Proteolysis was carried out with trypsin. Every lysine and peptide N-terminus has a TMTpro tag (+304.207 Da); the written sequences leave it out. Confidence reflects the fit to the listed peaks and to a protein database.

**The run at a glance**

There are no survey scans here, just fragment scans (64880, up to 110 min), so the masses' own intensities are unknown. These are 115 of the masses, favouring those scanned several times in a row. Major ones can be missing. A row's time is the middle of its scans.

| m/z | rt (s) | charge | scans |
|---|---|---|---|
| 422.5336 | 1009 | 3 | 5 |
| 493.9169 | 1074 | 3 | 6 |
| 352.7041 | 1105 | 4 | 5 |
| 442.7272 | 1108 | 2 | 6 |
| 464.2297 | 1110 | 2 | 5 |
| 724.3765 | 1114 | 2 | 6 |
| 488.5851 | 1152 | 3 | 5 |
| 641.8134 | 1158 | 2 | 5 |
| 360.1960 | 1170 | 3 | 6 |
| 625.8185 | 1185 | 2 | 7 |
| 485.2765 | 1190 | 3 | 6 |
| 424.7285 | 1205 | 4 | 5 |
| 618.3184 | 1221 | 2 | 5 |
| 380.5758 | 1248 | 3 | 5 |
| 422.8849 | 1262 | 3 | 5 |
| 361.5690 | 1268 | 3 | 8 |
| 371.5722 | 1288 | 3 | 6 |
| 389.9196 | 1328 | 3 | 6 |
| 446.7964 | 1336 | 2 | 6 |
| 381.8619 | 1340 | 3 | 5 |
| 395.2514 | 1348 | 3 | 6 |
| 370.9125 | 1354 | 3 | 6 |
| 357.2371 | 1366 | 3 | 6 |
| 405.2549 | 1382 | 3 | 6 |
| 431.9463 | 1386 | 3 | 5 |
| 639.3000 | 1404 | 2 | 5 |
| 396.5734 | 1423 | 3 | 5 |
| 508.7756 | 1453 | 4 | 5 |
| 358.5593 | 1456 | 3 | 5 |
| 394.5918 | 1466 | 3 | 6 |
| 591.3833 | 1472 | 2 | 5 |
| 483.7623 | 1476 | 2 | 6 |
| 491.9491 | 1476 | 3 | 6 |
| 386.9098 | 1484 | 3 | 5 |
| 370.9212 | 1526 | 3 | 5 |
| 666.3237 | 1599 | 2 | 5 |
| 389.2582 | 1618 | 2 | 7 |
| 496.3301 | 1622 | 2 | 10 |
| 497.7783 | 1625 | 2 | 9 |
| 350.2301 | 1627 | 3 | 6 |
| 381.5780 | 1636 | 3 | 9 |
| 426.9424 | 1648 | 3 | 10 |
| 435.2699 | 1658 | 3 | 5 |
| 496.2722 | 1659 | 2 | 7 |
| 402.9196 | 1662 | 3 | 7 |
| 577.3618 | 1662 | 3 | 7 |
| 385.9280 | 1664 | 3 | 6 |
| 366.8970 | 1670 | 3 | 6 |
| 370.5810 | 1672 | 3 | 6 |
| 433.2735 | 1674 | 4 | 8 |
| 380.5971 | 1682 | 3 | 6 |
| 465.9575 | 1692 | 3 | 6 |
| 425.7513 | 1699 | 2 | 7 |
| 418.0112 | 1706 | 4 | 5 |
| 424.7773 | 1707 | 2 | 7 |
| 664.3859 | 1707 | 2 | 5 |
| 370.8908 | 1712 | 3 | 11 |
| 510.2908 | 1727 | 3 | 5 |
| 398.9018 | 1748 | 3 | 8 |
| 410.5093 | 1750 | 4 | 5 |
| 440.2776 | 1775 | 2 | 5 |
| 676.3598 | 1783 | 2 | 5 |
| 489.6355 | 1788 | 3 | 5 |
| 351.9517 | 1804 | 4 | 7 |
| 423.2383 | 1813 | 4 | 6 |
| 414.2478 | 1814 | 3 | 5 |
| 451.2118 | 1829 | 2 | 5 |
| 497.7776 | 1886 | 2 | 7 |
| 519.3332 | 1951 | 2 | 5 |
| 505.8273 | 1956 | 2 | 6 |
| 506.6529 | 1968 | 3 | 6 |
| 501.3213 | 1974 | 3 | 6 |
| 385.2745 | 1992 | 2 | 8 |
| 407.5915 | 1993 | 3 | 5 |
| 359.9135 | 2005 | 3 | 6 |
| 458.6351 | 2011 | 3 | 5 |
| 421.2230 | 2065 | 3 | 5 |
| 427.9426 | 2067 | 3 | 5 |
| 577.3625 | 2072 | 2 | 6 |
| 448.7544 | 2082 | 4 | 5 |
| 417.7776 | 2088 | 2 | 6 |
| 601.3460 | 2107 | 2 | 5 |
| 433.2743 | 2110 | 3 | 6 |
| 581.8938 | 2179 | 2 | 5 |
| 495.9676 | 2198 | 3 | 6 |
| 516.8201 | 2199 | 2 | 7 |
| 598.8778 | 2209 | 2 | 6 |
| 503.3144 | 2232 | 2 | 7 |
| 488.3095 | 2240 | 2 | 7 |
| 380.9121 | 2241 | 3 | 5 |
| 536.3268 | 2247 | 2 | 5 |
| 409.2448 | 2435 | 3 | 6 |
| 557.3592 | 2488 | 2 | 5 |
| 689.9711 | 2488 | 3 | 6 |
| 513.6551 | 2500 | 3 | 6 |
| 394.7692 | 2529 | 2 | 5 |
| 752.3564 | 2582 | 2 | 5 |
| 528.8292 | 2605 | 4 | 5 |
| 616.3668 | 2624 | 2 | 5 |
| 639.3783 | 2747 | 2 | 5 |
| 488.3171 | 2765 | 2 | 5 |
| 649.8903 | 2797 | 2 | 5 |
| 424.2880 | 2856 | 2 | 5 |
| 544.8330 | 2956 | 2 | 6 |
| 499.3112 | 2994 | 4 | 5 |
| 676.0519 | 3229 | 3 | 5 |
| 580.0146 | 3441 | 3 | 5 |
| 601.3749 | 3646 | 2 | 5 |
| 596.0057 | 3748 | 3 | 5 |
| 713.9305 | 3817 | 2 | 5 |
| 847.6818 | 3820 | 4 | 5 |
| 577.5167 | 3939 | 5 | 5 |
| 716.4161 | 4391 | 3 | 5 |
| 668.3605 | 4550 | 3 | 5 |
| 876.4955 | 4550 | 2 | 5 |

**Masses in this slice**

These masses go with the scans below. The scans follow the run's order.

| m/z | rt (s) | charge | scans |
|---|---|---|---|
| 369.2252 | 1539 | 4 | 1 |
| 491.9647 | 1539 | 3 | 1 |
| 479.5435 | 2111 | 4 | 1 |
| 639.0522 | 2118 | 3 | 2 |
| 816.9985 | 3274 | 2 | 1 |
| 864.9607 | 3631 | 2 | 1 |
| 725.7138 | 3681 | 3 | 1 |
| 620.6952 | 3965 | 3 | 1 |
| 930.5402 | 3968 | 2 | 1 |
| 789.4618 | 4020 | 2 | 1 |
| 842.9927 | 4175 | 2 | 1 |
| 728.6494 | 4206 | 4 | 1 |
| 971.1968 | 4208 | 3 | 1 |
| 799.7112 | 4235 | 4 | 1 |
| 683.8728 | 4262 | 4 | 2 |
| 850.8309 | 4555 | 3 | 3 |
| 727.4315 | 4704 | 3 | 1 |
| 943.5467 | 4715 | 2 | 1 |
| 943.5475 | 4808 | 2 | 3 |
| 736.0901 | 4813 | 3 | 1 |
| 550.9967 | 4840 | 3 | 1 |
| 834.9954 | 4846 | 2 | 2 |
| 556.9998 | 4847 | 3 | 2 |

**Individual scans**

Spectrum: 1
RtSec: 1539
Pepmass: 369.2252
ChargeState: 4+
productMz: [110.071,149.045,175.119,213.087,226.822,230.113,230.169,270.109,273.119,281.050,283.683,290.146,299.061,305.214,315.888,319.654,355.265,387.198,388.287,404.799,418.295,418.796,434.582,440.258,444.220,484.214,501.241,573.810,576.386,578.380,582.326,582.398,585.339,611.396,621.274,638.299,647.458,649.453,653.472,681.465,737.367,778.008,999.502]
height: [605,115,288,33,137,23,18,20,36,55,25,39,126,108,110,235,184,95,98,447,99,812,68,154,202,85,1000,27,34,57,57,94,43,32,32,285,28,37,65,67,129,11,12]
First choice: KVHGGPDR 99%
Fragment assignments:
ion	m/z
y5	501.241
b2^2	418.796
imm H	110.071
y1	175.119
y6	638.299
y6^2	319.654
y4	444.220
y7	737.367
intact tag	305.214
y3	387.198
y5-NH3	484.214
y2	290.146
y2-NH3	273.119
internal PD	213.087
y6-NH3	621.274
internal GPD	270.109

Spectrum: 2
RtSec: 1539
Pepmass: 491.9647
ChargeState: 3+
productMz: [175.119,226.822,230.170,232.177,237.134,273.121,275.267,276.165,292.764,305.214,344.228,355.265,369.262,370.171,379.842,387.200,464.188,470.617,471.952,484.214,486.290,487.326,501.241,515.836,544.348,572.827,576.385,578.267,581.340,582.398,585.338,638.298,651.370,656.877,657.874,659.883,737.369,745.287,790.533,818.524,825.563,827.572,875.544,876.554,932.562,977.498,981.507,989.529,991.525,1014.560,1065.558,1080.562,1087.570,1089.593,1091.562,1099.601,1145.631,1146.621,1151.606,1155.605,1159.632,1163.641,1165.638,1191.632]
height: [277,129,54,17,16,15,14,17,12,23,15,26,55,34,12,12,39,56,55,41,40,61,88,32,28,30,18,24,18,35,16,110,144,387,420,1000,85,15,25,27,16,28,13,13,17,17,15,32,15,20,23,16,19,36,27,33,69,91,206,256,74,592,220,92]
Same neutral mass as scan 1, at another charge and at about the same time. The peaks in common include that scan's y1, y3, y5, y6 and y7.
First choice: KVHGGPDR 99%
Fragment assignments:
ion	m/z
y1	175.119
y6	638.298
y5	501.241
y7	737.369
b3^2	487.326
b1^2	369.262
y5-NH3	484.214
prec-NH3^3	486.290
y3-NH3	370.171
b4^2	515.836
b5^2	544.348
intact tag	305.214
y2-NH3	273.121
y3	387.200

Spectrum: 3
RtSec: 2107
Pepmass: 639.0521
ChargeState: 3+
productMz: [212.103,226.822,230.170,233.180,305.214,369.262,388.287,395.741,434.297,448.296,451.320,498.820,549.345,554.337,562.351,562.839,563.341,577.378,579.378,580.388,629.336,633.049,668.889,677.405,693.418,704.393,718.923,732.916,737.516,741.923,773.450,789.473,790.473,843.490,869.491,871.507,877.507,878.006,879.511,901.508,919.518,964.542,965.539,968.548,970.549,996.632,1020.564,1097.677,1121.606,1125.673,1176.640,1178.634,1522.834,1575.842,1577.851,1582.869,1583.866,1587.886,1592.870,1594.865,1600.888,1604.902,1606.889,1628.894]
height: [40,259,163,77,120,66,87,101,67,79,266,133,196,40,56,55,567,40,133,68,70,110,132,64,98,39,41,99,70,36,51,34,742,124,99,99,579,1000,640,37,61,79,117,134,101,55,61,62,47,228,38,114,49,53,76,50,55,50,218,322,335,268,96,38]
First choice: KGTTEPNQK 99%
Fragment assignments:
ion	m/z
y4	790.473
b5^2	563.341
y1	451.320
b5	1125.673
b4^2	498.820
y2	579.378
b7^2	668.889
intact tag	305.214
y8	1178.634
prec-H2O^3	633.049
y4^2	395.741
b8^2	732.916
y3	693.418
b3^2	448.296
b1	737.516
y1-NH3	434.297
b1^2	369.262
a5	1097.677
y6	1020.564
y5	919.518
y2-NH3	562.351
b4	996.632
y4-NH3	773.450
y7	1121.606
b5-H2O^2	554.337
y5-H2O	901.508

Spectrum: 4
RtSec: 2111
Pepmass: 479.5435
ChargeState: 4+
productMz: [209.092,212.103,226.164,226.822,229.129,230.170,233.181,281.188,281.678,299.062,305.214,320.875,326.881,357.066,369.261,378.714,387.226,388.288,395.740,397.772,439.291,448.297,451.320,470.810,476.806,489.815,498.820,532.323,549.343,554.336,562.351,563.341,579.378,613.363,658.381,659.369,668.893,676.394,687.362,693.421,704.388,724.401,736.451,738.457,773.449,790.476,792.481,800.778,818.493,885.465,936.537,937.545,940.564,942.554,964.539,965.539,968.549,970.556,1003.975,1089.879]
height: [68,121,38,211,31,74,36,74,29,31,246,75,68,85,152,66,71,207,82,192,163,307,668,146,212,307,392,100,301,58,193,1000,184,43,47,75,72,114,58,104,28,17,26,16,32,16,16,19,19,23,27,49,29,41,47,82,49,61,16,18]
Same neutral mass as scan 3, at another charge and at about the same time. The peaks in common include scan 3's b4^2, b5^2, b7^2, y1, y2, y3, y4 and y4^2.
First choice: KGTTEPNQK 90%
Fragment assignments:
ion	m/z
b5^2	563.341
y1	451.320
b4^2	498.820
b3^2	448.297
b4-H2O^2	489.815
intact tag	305.214
y2-NH3	562.351
b2^2	397.772
y2	579.378
b3-H2O^2	439.291
b1^2	369.261
internal PN	212.103
y3-NH3	676.394
y3	693.421
y4^2	395.740
b7^2	668.893
y4-NH3^2	387.226
b5-H2O^2	554.336
y1^2	226.164
y4-NH3	773.449
y2-NH3^2	281.678
b8-NH3^2	724.401
y4	790.476

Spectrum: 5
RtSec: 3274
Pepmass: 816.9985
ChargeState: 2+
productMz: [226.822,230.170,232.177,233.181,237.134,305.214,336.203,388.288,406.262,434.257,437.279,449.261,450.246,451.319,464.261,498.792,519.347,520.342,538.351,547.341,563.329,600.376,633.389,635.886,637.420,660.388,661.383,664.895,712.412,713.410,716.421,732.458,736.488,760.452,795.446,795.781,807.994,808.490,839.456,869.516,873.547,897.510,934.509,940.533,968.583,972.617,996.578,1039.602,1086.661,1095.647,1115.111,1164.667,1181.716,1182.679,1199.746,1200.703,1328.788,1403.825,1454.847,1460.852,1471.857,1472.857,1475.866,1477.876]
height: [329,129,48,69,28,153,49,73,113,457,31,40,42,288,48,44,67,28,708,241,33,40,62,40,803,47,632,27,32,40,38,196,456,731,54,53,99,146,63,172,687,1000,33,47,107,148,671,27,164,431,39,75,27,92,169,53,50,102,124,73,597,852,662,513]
First choice: EINVHVVSK 99%
Fragment assignments:
ion	m/z
b5	897.510
y3	637.420
b4	760.452
y2	538.351
y5	873.547
b6	996.578
b3	661.383
b1	434.257
y4	736.488
b7	1095.647
y1	451.319
b2	547.341
a4	732.458
a5	869.516
y8	1199.746
y7	1086.661
intact tag	305.214
y6	972.617
prec-NH3^2	808.490
a1	406.262
a6	968.583
prec-H2O^2	807.994
b8	1182.679
b8-H2O	1164.667
a2	519.347
a3	633.389
internal VHV	336.203
internal INVH	464.261
b6^2	498.792
internal NVHV	450.246
b5^2	449.261
y8^2	600.376
y5^2	437.279
internal VH	237.134
y2-H2O	520.342

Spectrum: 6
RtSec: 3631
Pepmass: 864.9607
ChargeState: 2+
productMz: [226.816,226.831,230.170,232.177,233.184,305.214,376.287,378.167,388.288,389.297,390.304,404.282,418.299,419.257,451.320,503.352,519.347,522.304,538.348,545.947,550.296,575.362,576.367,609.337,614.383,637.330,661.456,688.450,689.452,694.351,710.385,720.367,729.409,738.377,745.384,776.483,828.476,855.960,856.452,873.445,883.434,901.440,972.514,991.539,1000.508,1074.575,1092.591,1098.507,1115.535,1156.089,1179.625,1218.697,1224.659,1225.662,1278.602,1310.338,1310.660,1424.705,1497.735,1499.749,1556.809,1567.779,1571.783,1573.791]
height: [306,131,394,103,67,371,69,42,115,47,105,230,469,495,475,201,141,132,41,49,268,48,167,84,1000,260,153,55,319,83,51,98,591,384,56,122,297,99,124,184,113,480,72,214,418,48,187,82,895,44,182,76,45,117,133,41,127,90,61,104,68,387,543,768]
First choice: NMSTYVDYK 99%
Fragment assignments:
ion	m/z
y2	614.383
b7	1115.535
y3	729.409
b1	419.257
b5	901.440
y1	451.320
b6	1000.508
b4	738.377
intact tag	305.214
y4	828.476
b2	550.296
b3	637.330
y5	991.539
y6	1092.591
a5	873.445
y7	1179.625
b8	1278.602
a2	522.304
y8	1310.660
prec-NH3^2	856.452
b5-H2O	883.434
prec-H2O^2	855.960
b4-H2O	720.367
a3	609.337
b7-NH3	1098.507
a6	972.514
a4	710.385
y6-H2O	1074.575
internal YVD	378.167

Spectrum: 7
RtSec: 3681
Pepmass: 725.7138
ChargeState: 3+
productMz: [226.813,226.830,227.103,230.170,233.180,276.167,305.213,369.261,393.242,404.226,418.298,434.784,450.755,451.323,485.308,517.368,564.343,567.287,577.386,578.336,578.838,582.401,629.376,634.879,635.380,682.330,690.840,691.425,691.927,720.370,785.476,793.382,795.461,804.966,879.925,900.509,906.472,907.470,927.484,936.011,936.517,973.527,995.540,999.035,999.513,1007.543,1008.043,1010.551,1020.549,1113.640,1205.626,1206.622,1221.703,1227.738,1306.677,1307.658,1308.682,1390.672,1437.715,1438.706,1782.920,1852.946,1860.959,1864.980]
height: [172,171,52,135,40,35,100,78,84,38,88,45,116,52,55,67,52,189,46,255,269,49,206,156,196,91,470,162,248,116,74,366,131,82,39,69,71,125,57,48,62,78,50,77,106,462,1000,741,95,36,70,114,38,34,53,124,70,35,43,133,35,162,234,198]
First choice: LVYDHGGNDDRPPLFR 90%
Fragment assignments:
ion	m/z
y12^2	690.840
y5	629.376
b4	795.461
y7^2	450.755
intact tag	305.213
y12-NH3^2	682.330
b1	418.298
y6^2	393.242
y6	785.476
y7	900.509
b2	517.368
b14^2	927.484
Looks chimeric with: KMTGEILPEYQTR [z=3] - y2 276.167, y3 404.226, y4 567.287, y6 793.382, y7 906.472

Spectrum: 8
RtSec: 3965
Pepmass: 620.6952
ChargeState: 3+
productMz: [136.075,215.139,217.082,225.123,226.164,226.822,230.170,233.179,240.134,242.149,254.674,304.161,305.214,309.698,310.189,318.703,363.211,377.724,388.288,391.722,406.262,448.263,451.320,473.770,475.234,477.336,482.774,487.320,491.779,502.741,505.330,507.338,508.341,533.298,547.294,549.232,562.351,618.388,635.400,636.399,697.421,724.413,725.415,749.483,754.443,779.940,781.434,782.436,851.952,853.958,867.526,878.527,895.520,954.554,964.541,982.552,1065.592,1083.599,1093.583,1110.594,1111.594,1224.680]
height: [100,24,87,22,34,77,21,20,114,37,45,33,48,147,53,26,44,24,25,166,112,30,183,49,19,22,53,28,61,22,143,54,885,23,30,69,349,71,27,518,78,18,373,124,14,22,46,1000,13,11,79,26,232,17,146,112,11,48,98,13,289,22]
First choice: TVGYGLSEIQGK 99%
Fragment assignments:
ion	m/z
b5	782.436
y2	508.341
y3	636.399
b4	725.415
b3	562.351
b8	1111.594
b6	895.520
y1	451.320
b7-H2O	964.541
b2	505.330
y4	749.483
b7	982.552
b1	406.262
imm Y	136.075
b8-H2O	1093.583
internal SE	217.082
a6	867.526
a4	697.421
y3-H2O	618.388
y3-NH3^2	310.189
intact tag	305.214
a8	1083.599
y2^2	254.674
internal IQ	242.149
y1^2	226.164
b2-H2O	487.320
y5	878.527
y3^2	318.703
a2	477.336
b9	1224.680
a7	954.554
a5	754.443

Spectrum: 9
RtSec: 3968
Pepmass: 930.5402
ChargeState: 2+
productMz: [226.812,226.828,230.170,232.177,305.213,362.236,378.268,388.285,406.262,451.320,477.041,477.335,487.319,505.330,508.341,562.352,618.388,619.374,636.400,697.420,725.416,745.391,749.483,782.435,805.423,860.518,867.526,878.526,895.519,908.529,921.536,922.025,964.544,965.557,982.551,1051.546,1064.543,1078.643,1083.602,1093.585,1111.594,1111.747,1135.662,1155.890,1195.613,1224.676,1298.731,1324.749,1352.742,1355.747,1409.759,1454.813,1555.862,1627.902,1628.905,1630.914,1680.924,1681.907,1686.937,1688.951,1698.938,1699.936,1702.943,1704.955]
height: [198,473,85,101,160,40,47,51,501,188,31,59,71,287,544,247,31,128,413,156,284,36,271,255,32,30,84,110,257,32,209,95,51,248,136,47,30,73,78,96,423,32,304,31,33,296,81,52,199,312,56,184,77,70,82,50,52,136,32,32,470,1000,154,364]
Same neutral mass as scan 8, at another charge and at about the same time. Recurring here: scan 8's b7, b8, b9, y1, y2, y3, y4 and y5.
First choice: TVGYGLSEIQGK 99%
Fragment assignments:
ion	m/z
y2	508.341
b1	406.262
b8	1111.594
y3	636.400
y10	1355.747
y8	1135.662
b9	1224.676
b2	505.330
b4	725.416
y4	749.483
b6	895.519
b5	782.435
y6	965.557
b3	562.352
prec-H2O^2	921.536
b10	1352.742
y1	451.320
y11	1454.813
intact tag	305.213
a4	697.420
b7	982.551
y3-NH3	619.374
y5	878.526
b8-H2O	1093.585
prec-NH3^2	922.025
a6	867.526
y9	1298.731
a8	1083.602
y7	1078.643
b2-H2O	487.319
a2	477.335
b11	1409.759
a10	1324.749
b7-H2O	964.544
a1	378.268
y3-H2O	618.388
y5-H2O	860.518

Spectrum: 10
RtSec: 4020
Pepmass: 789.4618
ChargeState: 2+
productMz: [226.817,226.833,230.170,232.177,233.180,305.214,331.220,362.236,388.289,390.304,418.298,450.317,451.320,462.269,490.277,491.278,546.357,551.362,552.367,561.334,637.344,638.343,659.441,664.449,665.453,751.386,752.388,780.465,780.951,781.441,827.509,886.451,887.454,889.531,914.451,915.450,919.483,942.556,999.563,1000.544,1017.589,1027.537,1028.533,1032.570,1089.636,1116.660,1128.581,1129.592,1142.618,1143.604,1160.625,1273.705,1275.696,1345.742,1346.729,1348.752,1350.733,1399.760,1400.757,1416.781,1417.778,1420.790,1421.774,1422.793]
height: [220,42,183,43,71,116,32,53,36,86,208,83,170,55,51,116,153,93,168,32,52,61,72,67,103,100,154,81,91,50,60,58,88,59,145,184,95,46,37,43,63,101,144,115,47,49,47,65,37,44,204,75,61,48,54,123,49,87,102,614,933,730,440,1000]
First choice: LQLETQVSSLR 99%
Fragment assignments:
ion	m/z
b1	418.298
y10	1160.625
b2	546.357
intact tag	305.214
y9	1032.570
y8	919.483
prec-NH3^2	780.951
a1	390.304
b9-NH3	1273.705
b3	659.441
b6	1017.589
b5	889.531
y4	462.269
b7	1116.660
y10-NH3	1143.604
y10-H2O	1142.618
y5	561.334
Looks chimeric with: GEFNYLTK [z=2] - y1 451.320, b2 491.278, y2 552.367, b3 638.343, y3 665.453, b4 752.388, b5 915.450, y5 942.556, b6 1028.533

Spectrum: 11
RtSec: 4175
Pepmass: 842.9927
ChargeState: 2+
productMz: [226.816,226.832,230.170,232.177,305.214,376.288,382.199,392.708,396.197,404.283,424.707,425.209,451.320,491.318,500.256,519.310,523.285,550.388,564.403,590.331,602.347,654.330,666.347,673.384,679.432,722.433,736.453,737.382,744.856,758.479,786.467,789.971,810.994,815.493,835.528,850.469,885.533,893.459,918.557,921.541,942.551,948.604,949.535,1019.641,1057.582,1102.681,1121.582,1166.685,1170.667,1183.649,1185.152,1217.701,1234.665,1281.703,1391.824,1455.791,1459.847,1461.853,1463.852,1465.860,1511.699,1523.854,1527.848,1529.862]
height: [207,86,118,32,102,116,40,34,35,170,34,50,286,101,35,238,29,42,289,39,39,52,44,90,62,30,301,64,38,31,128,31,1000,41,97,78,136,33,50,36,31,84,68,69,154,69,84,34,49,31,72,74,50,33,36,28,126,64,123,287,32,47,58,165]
First choice: VDM[Oxidation]ALVGDIK 99%
Fragment assignments:
ion	m/z
prec-CH4SO^2	810.994
y4	736.453
y2	564.403
y1	451.320
b2	519.310
b1	404.283
b8-CH4SO	1057.582
b6-CH4SO	885.533
b5-CH4SO	786.467
a1	376.288
intact tag	305.214
a2	491.318
y5	835.528
b4-CH4SO	673.384
y6	948.604
b8	1121.582
b5	850.469
y9-CH4SO	1217.701
y7	1019.641
y8-CH4SO	1102.681
b6	949.535
b4	737.382
y3	679.432
b9	1234.665
b9-CH4SO	1170.667
b3	666.347
b3-CH4SO	602.347
a6	921.541
y8	1166.685
y9	1281.703

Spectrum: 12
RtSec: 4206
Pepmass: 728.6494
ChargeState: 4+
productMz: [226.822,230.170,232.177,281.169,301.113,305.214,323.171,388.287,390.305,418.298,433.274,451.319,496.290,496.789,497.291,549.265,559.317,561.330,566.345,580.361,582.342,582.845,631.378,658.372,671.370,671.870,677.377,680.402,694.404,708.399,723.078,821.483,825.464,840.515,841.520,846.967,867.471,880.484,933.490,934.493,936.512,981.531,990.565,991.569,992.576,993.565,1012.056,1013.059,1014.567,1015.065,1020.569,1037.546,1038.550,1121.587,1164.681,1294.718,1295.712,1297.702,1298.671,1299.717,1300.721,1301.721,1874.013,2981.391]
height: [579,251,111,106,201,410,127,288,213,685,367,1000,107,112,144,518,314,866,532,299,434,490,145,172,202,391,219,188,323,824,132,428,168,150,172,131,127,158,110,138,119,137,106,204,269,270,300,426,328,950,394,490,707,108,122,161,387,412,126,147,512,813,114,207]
First choice: QQFLN[Deamidated]GQVDKYTWQDK 90%
Fragment assignments:
ion	m/z
y1	451.319
b2	561.330
b3	708.399
y2	566.345
y12-NH3^2	1037.546
b4	821.483
intact tag	305.214
b1	433.274
y3	694.404
y3-NH3	677.377
internal N[Deamidated]GQ	301.113
a3	680.402
y4	880.484
y5	981.531
b5	936.512
b7	1121.587

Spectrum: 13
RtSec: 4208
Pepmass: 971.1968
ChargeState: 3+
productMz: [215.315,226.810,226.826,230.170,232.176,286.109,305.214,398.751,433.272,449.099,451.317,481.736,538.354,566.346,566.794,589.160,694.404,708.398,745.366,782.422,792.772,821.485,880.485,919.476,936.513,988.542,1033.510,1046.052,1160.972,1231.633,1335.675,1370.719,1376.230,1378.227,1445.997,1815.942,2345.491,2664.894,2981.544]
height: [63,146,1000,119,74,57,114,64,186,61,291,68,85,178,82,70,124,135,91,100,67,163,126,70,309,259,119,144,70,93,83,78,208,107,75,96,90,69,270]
Same neutral mass as scan 12, in a different charge state and at about the same time. Recurring here: that scan's b1, b3, b4, b5, y1, y2, y3 and y4.
First choice: QQFLN[Deamidated]GQVDKYTWQDK 99%
Fragment assignments:
ion	m/z
b5	936.513
y1	451.317
y11^2	988.542
b1	433.272
y2	566.346
b4	821.485
y12^2	1046.052
b3	708.398
y4	880.485
y3	694.404
intact tag	305.214
y15-NH3^2	1231.633
b9	1335.675
b5-NH3	919.476

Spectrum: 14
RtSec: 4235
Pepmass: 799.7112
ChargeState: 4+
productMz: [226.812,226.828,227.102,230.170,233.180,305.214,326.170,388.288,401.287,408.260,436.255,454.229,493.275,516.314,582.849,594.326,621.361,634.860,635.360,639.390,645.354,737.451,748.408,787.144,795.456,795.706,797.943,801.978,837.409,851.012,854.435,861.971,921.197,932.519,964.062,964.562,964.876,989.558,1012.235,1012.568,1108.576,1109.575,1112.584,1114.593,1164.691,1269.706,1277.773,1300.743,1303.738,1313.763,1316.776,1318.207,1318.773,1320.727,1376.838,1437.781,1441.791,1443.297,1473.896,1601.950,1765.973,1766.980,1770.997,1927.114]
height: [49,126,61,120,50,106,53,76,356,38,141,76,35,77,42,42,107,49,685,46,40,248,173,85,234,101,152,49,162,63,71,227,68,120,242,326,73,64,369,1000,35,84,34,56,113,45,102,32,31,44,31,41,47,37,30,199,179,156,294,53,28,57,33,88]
First choice: MGTNEKPEVQPVISKEDLLR 99%
Fragment assignments:
ion	m/z
b6^2	635.360
y3	401.287
y14^2 iso1	964.562
y10	1473.896
y10^2	737.451
y14^2	964.062
prec-NH3^4	795.456
b10^2	861.971
b8^2	748.408
b5	837.409
b9^2	797.943
b1	436.255
b17^3	932.519
y7	1164.691
intact tag	305.214
y8	1277.773
prec-NH3^4 iso1	795.706
y14	1927.114
y15^3	787.144
y4	516.314
internal PEVQ	454.229
y12^2	851.012
internal PE	227.102
y11	1601.950
internal PEV	326.170
y8^2	639.390
b6	1269.706
y7^2	582.849
b3	594.326
y5	645.354
a1	408.260
b2	493.275
y9	1376.838

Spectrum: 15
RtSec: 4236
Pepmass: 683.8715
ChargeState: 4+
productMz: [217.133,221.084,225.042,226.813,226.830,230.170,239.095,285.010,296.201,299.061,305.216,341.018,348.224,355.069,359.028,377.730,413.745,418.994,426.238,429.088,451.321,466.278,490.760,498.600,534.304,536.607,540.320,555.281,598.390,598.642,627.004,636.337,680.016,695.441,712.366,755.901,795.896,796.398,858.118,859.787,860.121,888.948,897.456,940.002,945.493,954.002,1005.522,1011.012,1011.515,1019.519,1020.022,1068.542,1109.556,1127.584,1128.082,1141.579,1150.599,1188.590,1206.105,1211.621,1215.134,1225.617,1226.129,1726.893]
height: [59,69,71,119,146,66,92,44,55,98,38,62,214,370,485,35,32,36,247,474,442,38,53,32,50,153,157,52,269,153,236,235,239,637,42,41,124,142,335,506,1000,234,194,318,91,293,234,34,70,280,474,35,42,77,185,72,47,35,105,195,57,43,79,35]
First choice: RFQDEEVQRDVSIMPFK 99%
Fragment assignments:
ion	m/z
y3	695.441
b14^2 iso1	1020.022
y1	451.321
b13^2	954.002
b14^2	1019.519
y2	598.390
b4^2	426.238
b14^3	680.016
b13^3	636.337
b12-NH3^2	888.948
y3^2	348.224
b12^2	897.456
y16-H2O^2 iso1	1128.082
b10^3	536.607
b12^3	598.642
b10-NH3^2 iso1	796.398
b10-NH3^2	795.896
b13-NH3^2	945.493
y16-H2O^2	1127.584
b16^2	1141.579
b14-NH3^2 iso1	1011.515
b5^2	490.760
b6^2	555.281
b15^3	712.366
b6	1109.556
intact tag	305.216
b14-NH3^2	1011.012
y4^2	413.745

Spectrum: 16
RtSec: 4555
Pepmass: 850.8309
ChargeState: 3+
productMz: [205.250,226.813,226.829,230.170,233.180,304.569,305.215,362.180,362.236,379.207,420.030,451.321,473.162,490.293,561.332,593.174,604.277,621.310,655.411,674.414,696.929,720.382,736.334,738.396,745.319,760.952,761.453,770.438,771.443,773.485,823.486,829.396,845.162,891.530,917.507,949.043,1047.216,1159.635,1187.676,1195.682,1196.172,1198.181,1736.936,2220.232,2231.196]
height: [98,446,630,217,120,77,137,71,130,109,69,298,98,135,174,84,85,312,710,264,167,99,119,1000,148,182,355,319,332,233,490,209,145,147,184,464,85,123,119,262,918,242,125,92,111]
First choice: GQALVGKEEIFN[Deamidated]GFK 99%
Fragment assignments:
ion	m/z
y3	655.411
y4	770.438
y1	451.321
b4	674.414
b5	773.485
y5	917.507
b9^2	760.952
b3	561.332
prec-NH3^3	845.162
intact tag	305.215
b2	490.293
b1	362.236
y7	1159.635

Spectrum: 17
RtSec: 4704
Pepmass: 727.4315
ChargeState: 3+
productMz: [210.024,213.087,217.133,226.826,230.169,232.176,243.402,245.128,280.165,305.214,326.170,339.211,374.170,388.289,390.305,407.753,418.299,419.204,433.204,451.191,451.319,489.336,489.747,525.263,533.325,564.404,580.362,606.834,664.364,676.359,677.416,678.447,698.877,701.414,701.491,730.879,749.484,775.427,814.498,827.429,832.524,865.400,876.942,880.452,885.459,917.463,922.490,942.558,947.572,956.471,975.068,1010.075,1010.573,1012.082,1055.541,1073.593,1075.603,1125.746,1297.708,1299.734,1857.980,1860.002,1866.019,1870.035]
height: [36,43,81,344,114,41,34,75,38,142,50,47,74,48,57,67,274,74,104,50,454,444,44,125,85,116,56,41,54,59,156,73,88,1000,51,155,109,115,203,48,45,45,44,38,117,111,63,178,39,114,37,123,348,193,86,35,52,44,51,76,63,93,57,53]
First choice: LDMYEVIEKK 98%
Fragment assignments:
ion	m/z
y1	451.319
b1	418.299
intact tag	305.214
b5	956.471
b6	1055.541
b2	533.325
a1	390.305
b3	664.364
b4	827.429
y4	1125.746
Looks chimeric with: IAPDLQMPFEPSHENM[Oxidation]ANLK [z=4] - b2 489.336, y2 564.404, y3 678.447, b4 701.414, y4 749.484, b5 814.498, b6 942.558, b7 1073.593

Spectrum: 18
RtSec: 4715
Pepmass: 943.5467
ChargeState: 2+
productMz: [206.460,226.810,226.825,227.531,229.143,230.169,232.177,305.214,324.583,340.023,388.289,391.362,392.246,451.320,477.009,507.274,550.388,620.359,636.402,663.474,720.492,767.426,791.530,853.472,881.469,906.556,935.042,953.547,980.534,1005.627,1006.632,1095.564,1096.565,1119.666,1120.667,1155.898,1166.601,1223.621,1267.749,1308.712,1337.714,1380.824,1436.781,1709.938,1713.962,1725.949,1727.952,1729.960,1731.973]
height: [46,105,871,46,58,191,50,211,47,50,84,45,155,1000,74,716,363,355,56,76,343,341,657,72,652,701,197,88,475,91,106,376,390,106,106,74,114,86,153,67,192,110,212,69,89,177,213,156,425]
First choice: SDLFNVN[Deamidated]AGIVK 99%
Fragment assignments:
ion	m/z
y1	451.320
b2	507.274
y6	906.556
y5	791.530
b5	881.469
b6	980.534
b7 iso1	1096.565
b7	1095.564
y2	550.388
b3	620.359
y4	720.492
b4	767.426
intact tag	305.214
prec-NH3^2	935.042
b1	392.246
b8	1166.601
y7 iso1	1006.632
y8 iso1	1120.667
y8	1119.666
y7	1005.627
b9	1223.621
y3	663.474
a5	853.472

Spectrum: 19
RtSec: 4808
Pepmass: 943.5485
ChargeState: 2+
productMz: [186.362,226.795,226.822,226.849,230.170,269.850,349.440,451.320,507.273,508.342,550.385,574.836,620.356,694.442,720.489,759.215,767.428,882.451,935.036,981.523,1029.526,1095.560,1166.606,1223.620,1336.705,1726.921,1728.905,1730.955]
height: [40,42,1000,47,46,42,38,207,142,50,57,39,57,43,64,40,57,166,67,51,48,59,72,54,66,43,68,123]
The same precursor as scan 18, but 2 min later. A modification may sit on another residue here, which would move the fragments between the two sites. Recurring here: that scan's b3, b4, b7, b8, b9, y1, y2 and y4.
First choice: SDLFN[Deamidated]VNAGIVK 99%
Fragment assignments:
ion	m/z
y1	451.320
b5	882.451
b2	507.273
b8	1166.606
prec-NH3^2	935.036
b10	1336.705
y4	720.489
b7	1095.560
y2	550.385
b4	767.428
b3	620.356
b9	1223.620
b6	981.523

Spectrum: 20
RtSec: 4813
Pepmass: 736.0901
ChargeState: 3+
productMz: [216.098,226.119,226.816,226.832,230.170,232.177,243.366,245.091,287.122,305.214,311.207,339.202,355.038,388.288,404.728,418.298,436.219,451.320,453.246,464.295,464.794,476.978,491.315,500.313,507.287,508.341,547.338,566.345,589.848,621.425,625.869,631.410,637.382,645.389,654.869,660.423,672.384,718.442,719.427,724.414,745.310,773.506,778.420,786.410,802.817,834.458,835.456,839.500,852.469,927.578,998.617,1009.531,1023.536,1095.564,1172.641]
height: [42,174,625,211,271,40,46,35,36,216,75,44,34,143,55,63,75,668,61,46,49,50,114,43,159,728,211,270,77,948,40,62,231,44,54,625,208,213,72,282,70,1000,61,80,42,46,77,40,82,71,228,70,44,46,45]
First choice: LELLPGAINEQSADK 99%
Fragment assignments:
ion	m/z
b4	773.506
y1	451.320
b3	660.423
y4	724.414
y2	566.345
y3	637.382
b7	998.617
intact tag	305.214
b2	547.338
internal PGA	226.119
y5	852.469
b6	927.578
b1	418.298
internal PGAIN	453.246
y7	1095.564
y5-H2O	834.458
internal LPGA	339.202
internal QS	216.098

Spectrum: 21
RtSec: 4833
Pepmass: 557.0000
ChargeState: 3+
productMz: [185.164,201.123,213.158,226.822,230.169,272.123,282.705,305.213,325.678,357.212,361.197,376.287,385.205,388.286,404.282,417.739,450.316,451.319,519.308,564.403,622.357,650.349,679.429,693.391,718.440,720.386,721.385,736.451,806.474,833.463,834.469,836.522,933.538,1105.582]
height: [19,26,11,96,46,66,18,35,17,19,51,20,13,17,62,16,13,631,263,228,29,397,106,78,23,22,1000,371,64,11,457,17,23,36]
Against scan 11, the neutral mass is about 15.99 Da lighter. Recurring here: that scan's b1, b2, y1, y2, y3 and y4. Shifted by that mass: that scan's b3 to 650.349, b4 to 721.385, b5 to 834.469, b6 to 933.538, b8 to 1105.582.
First choice: VDMALVGDIK 99%
Fragment assignments:
ion	m/z
b4	721.385
y1	451.319
b5	834.469
b3	650.349
y4	736.451
b2	519.308
y2	564.403
y3	679.429
a4	693.391
internal VGD	272.123
a5	806.474
b1	404.282
b8	1105.582
intact tag	305.213
a3	622.357
y4-H2O	718.440
b6	933.538
a1	376.287
internal LV-CO	185.164
y2^2	282.705
internal LVGD	385.205
internal LV	213.158

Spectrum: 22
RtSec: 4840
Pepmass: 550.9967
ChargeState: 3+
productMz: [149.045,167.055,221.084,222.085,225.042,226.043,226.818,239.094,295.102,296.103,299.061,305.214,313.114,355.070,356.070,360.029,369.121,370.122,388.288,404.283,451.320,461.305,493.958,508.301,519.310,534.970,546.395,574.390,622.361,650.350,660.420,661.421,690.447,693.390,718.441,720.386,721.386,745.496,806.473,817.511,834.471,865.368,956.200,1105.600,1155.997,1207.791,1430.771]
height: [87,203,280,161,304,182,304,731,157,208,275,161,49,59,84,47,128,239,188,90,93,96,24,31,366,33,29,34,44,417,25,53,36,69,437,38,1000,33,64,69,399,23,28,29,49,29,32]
First choice: none found

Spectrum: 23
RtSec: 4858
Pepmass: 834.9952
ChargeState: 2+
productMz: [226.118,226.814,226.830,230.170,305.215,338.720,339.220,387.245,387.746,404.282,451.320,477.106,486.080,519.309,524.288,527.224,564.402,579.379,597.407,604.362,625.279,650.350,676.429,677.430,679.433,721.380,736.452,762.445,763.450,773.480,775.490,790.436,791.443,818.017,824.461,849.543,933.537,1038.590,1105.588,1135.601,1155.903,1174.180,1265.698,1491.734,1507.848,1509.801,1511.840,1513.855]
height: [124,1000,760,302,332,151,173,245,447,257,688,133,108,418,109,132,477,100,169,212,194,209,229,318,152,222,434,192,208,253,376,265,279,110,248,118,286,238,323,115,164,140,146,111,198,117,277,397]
Same neutral mass as scan 21, in a different charge state and at about the same time. Shared peaks include scan 21's b3, b4, b6, b8, y1, y2, y3 and y4.
First choice: VDMALVGDIK 99%
Fragment assignments:
ion	m/z
y1	451.320
y2	564.402
y4	736.452
b2	519.309
intact tag	305.215
b8	1105.588
b6	933.537
b1	404.282
b4	721.380
b3	650.350
y3	679.433
y9	1265.698
Looks chimeric with: IEGWPPAGWDPSQPPQK [z=3] - y2 579.379, b3 604.362, y3 676.429, y4 773.480, b4 790.436

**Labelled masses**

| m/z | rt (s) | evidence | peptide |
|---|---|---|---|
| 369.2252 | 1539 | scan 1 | KVHGGPDR |
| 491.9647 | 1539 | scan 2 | KVHGGPDR |
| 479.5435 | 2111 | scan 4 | KGTTEPNQK |
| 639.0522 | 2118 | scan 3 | KGTTEPNQK |
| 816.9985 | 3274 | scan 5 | EINVHVVSK |
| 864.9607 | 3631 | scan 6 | NMSTYVDYK |
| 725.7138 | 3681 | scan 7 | LVYDHGGNDDRPPLFR |
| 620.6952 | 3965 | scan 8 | TVGYGLSEIQGK |
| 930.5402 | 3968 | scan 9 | TVGYGLSEIQGK |
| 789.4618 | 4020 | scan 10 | LQLETQVSSLR |
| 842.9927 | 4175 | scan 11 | VDM[Oxidation]ALVGDIK |
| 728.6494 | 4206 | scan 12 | QQFLN[Deamidated]GQVDKYTWQDK |
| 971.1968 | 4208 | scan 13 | QQFLN[Deamidated]GQVDKYTWQDK |
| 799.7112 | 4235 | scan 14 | MGTNEKPEVQPVISKEDLLR |
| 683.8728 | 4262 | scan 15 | RFQDEEVQRDVSIMPFK |
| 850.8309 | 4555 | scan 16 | GQALVGKEEIFN[Deamidated]GFK |
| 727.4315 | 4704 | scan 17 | LDMYEVIEKK |
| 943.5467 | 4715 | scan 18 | SDLFNVN[Deamidated]AGIVK |
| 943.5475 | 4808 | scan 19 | SDLFN[Deamidated]VNAGIVK |
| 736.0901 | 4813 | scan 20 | LELLPGAINEQSADK |
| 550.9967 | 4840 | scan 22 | unknown |
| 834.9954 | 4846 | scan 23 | VDMALVGDIK |
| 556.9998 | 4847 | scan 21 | VDMALVGDIK |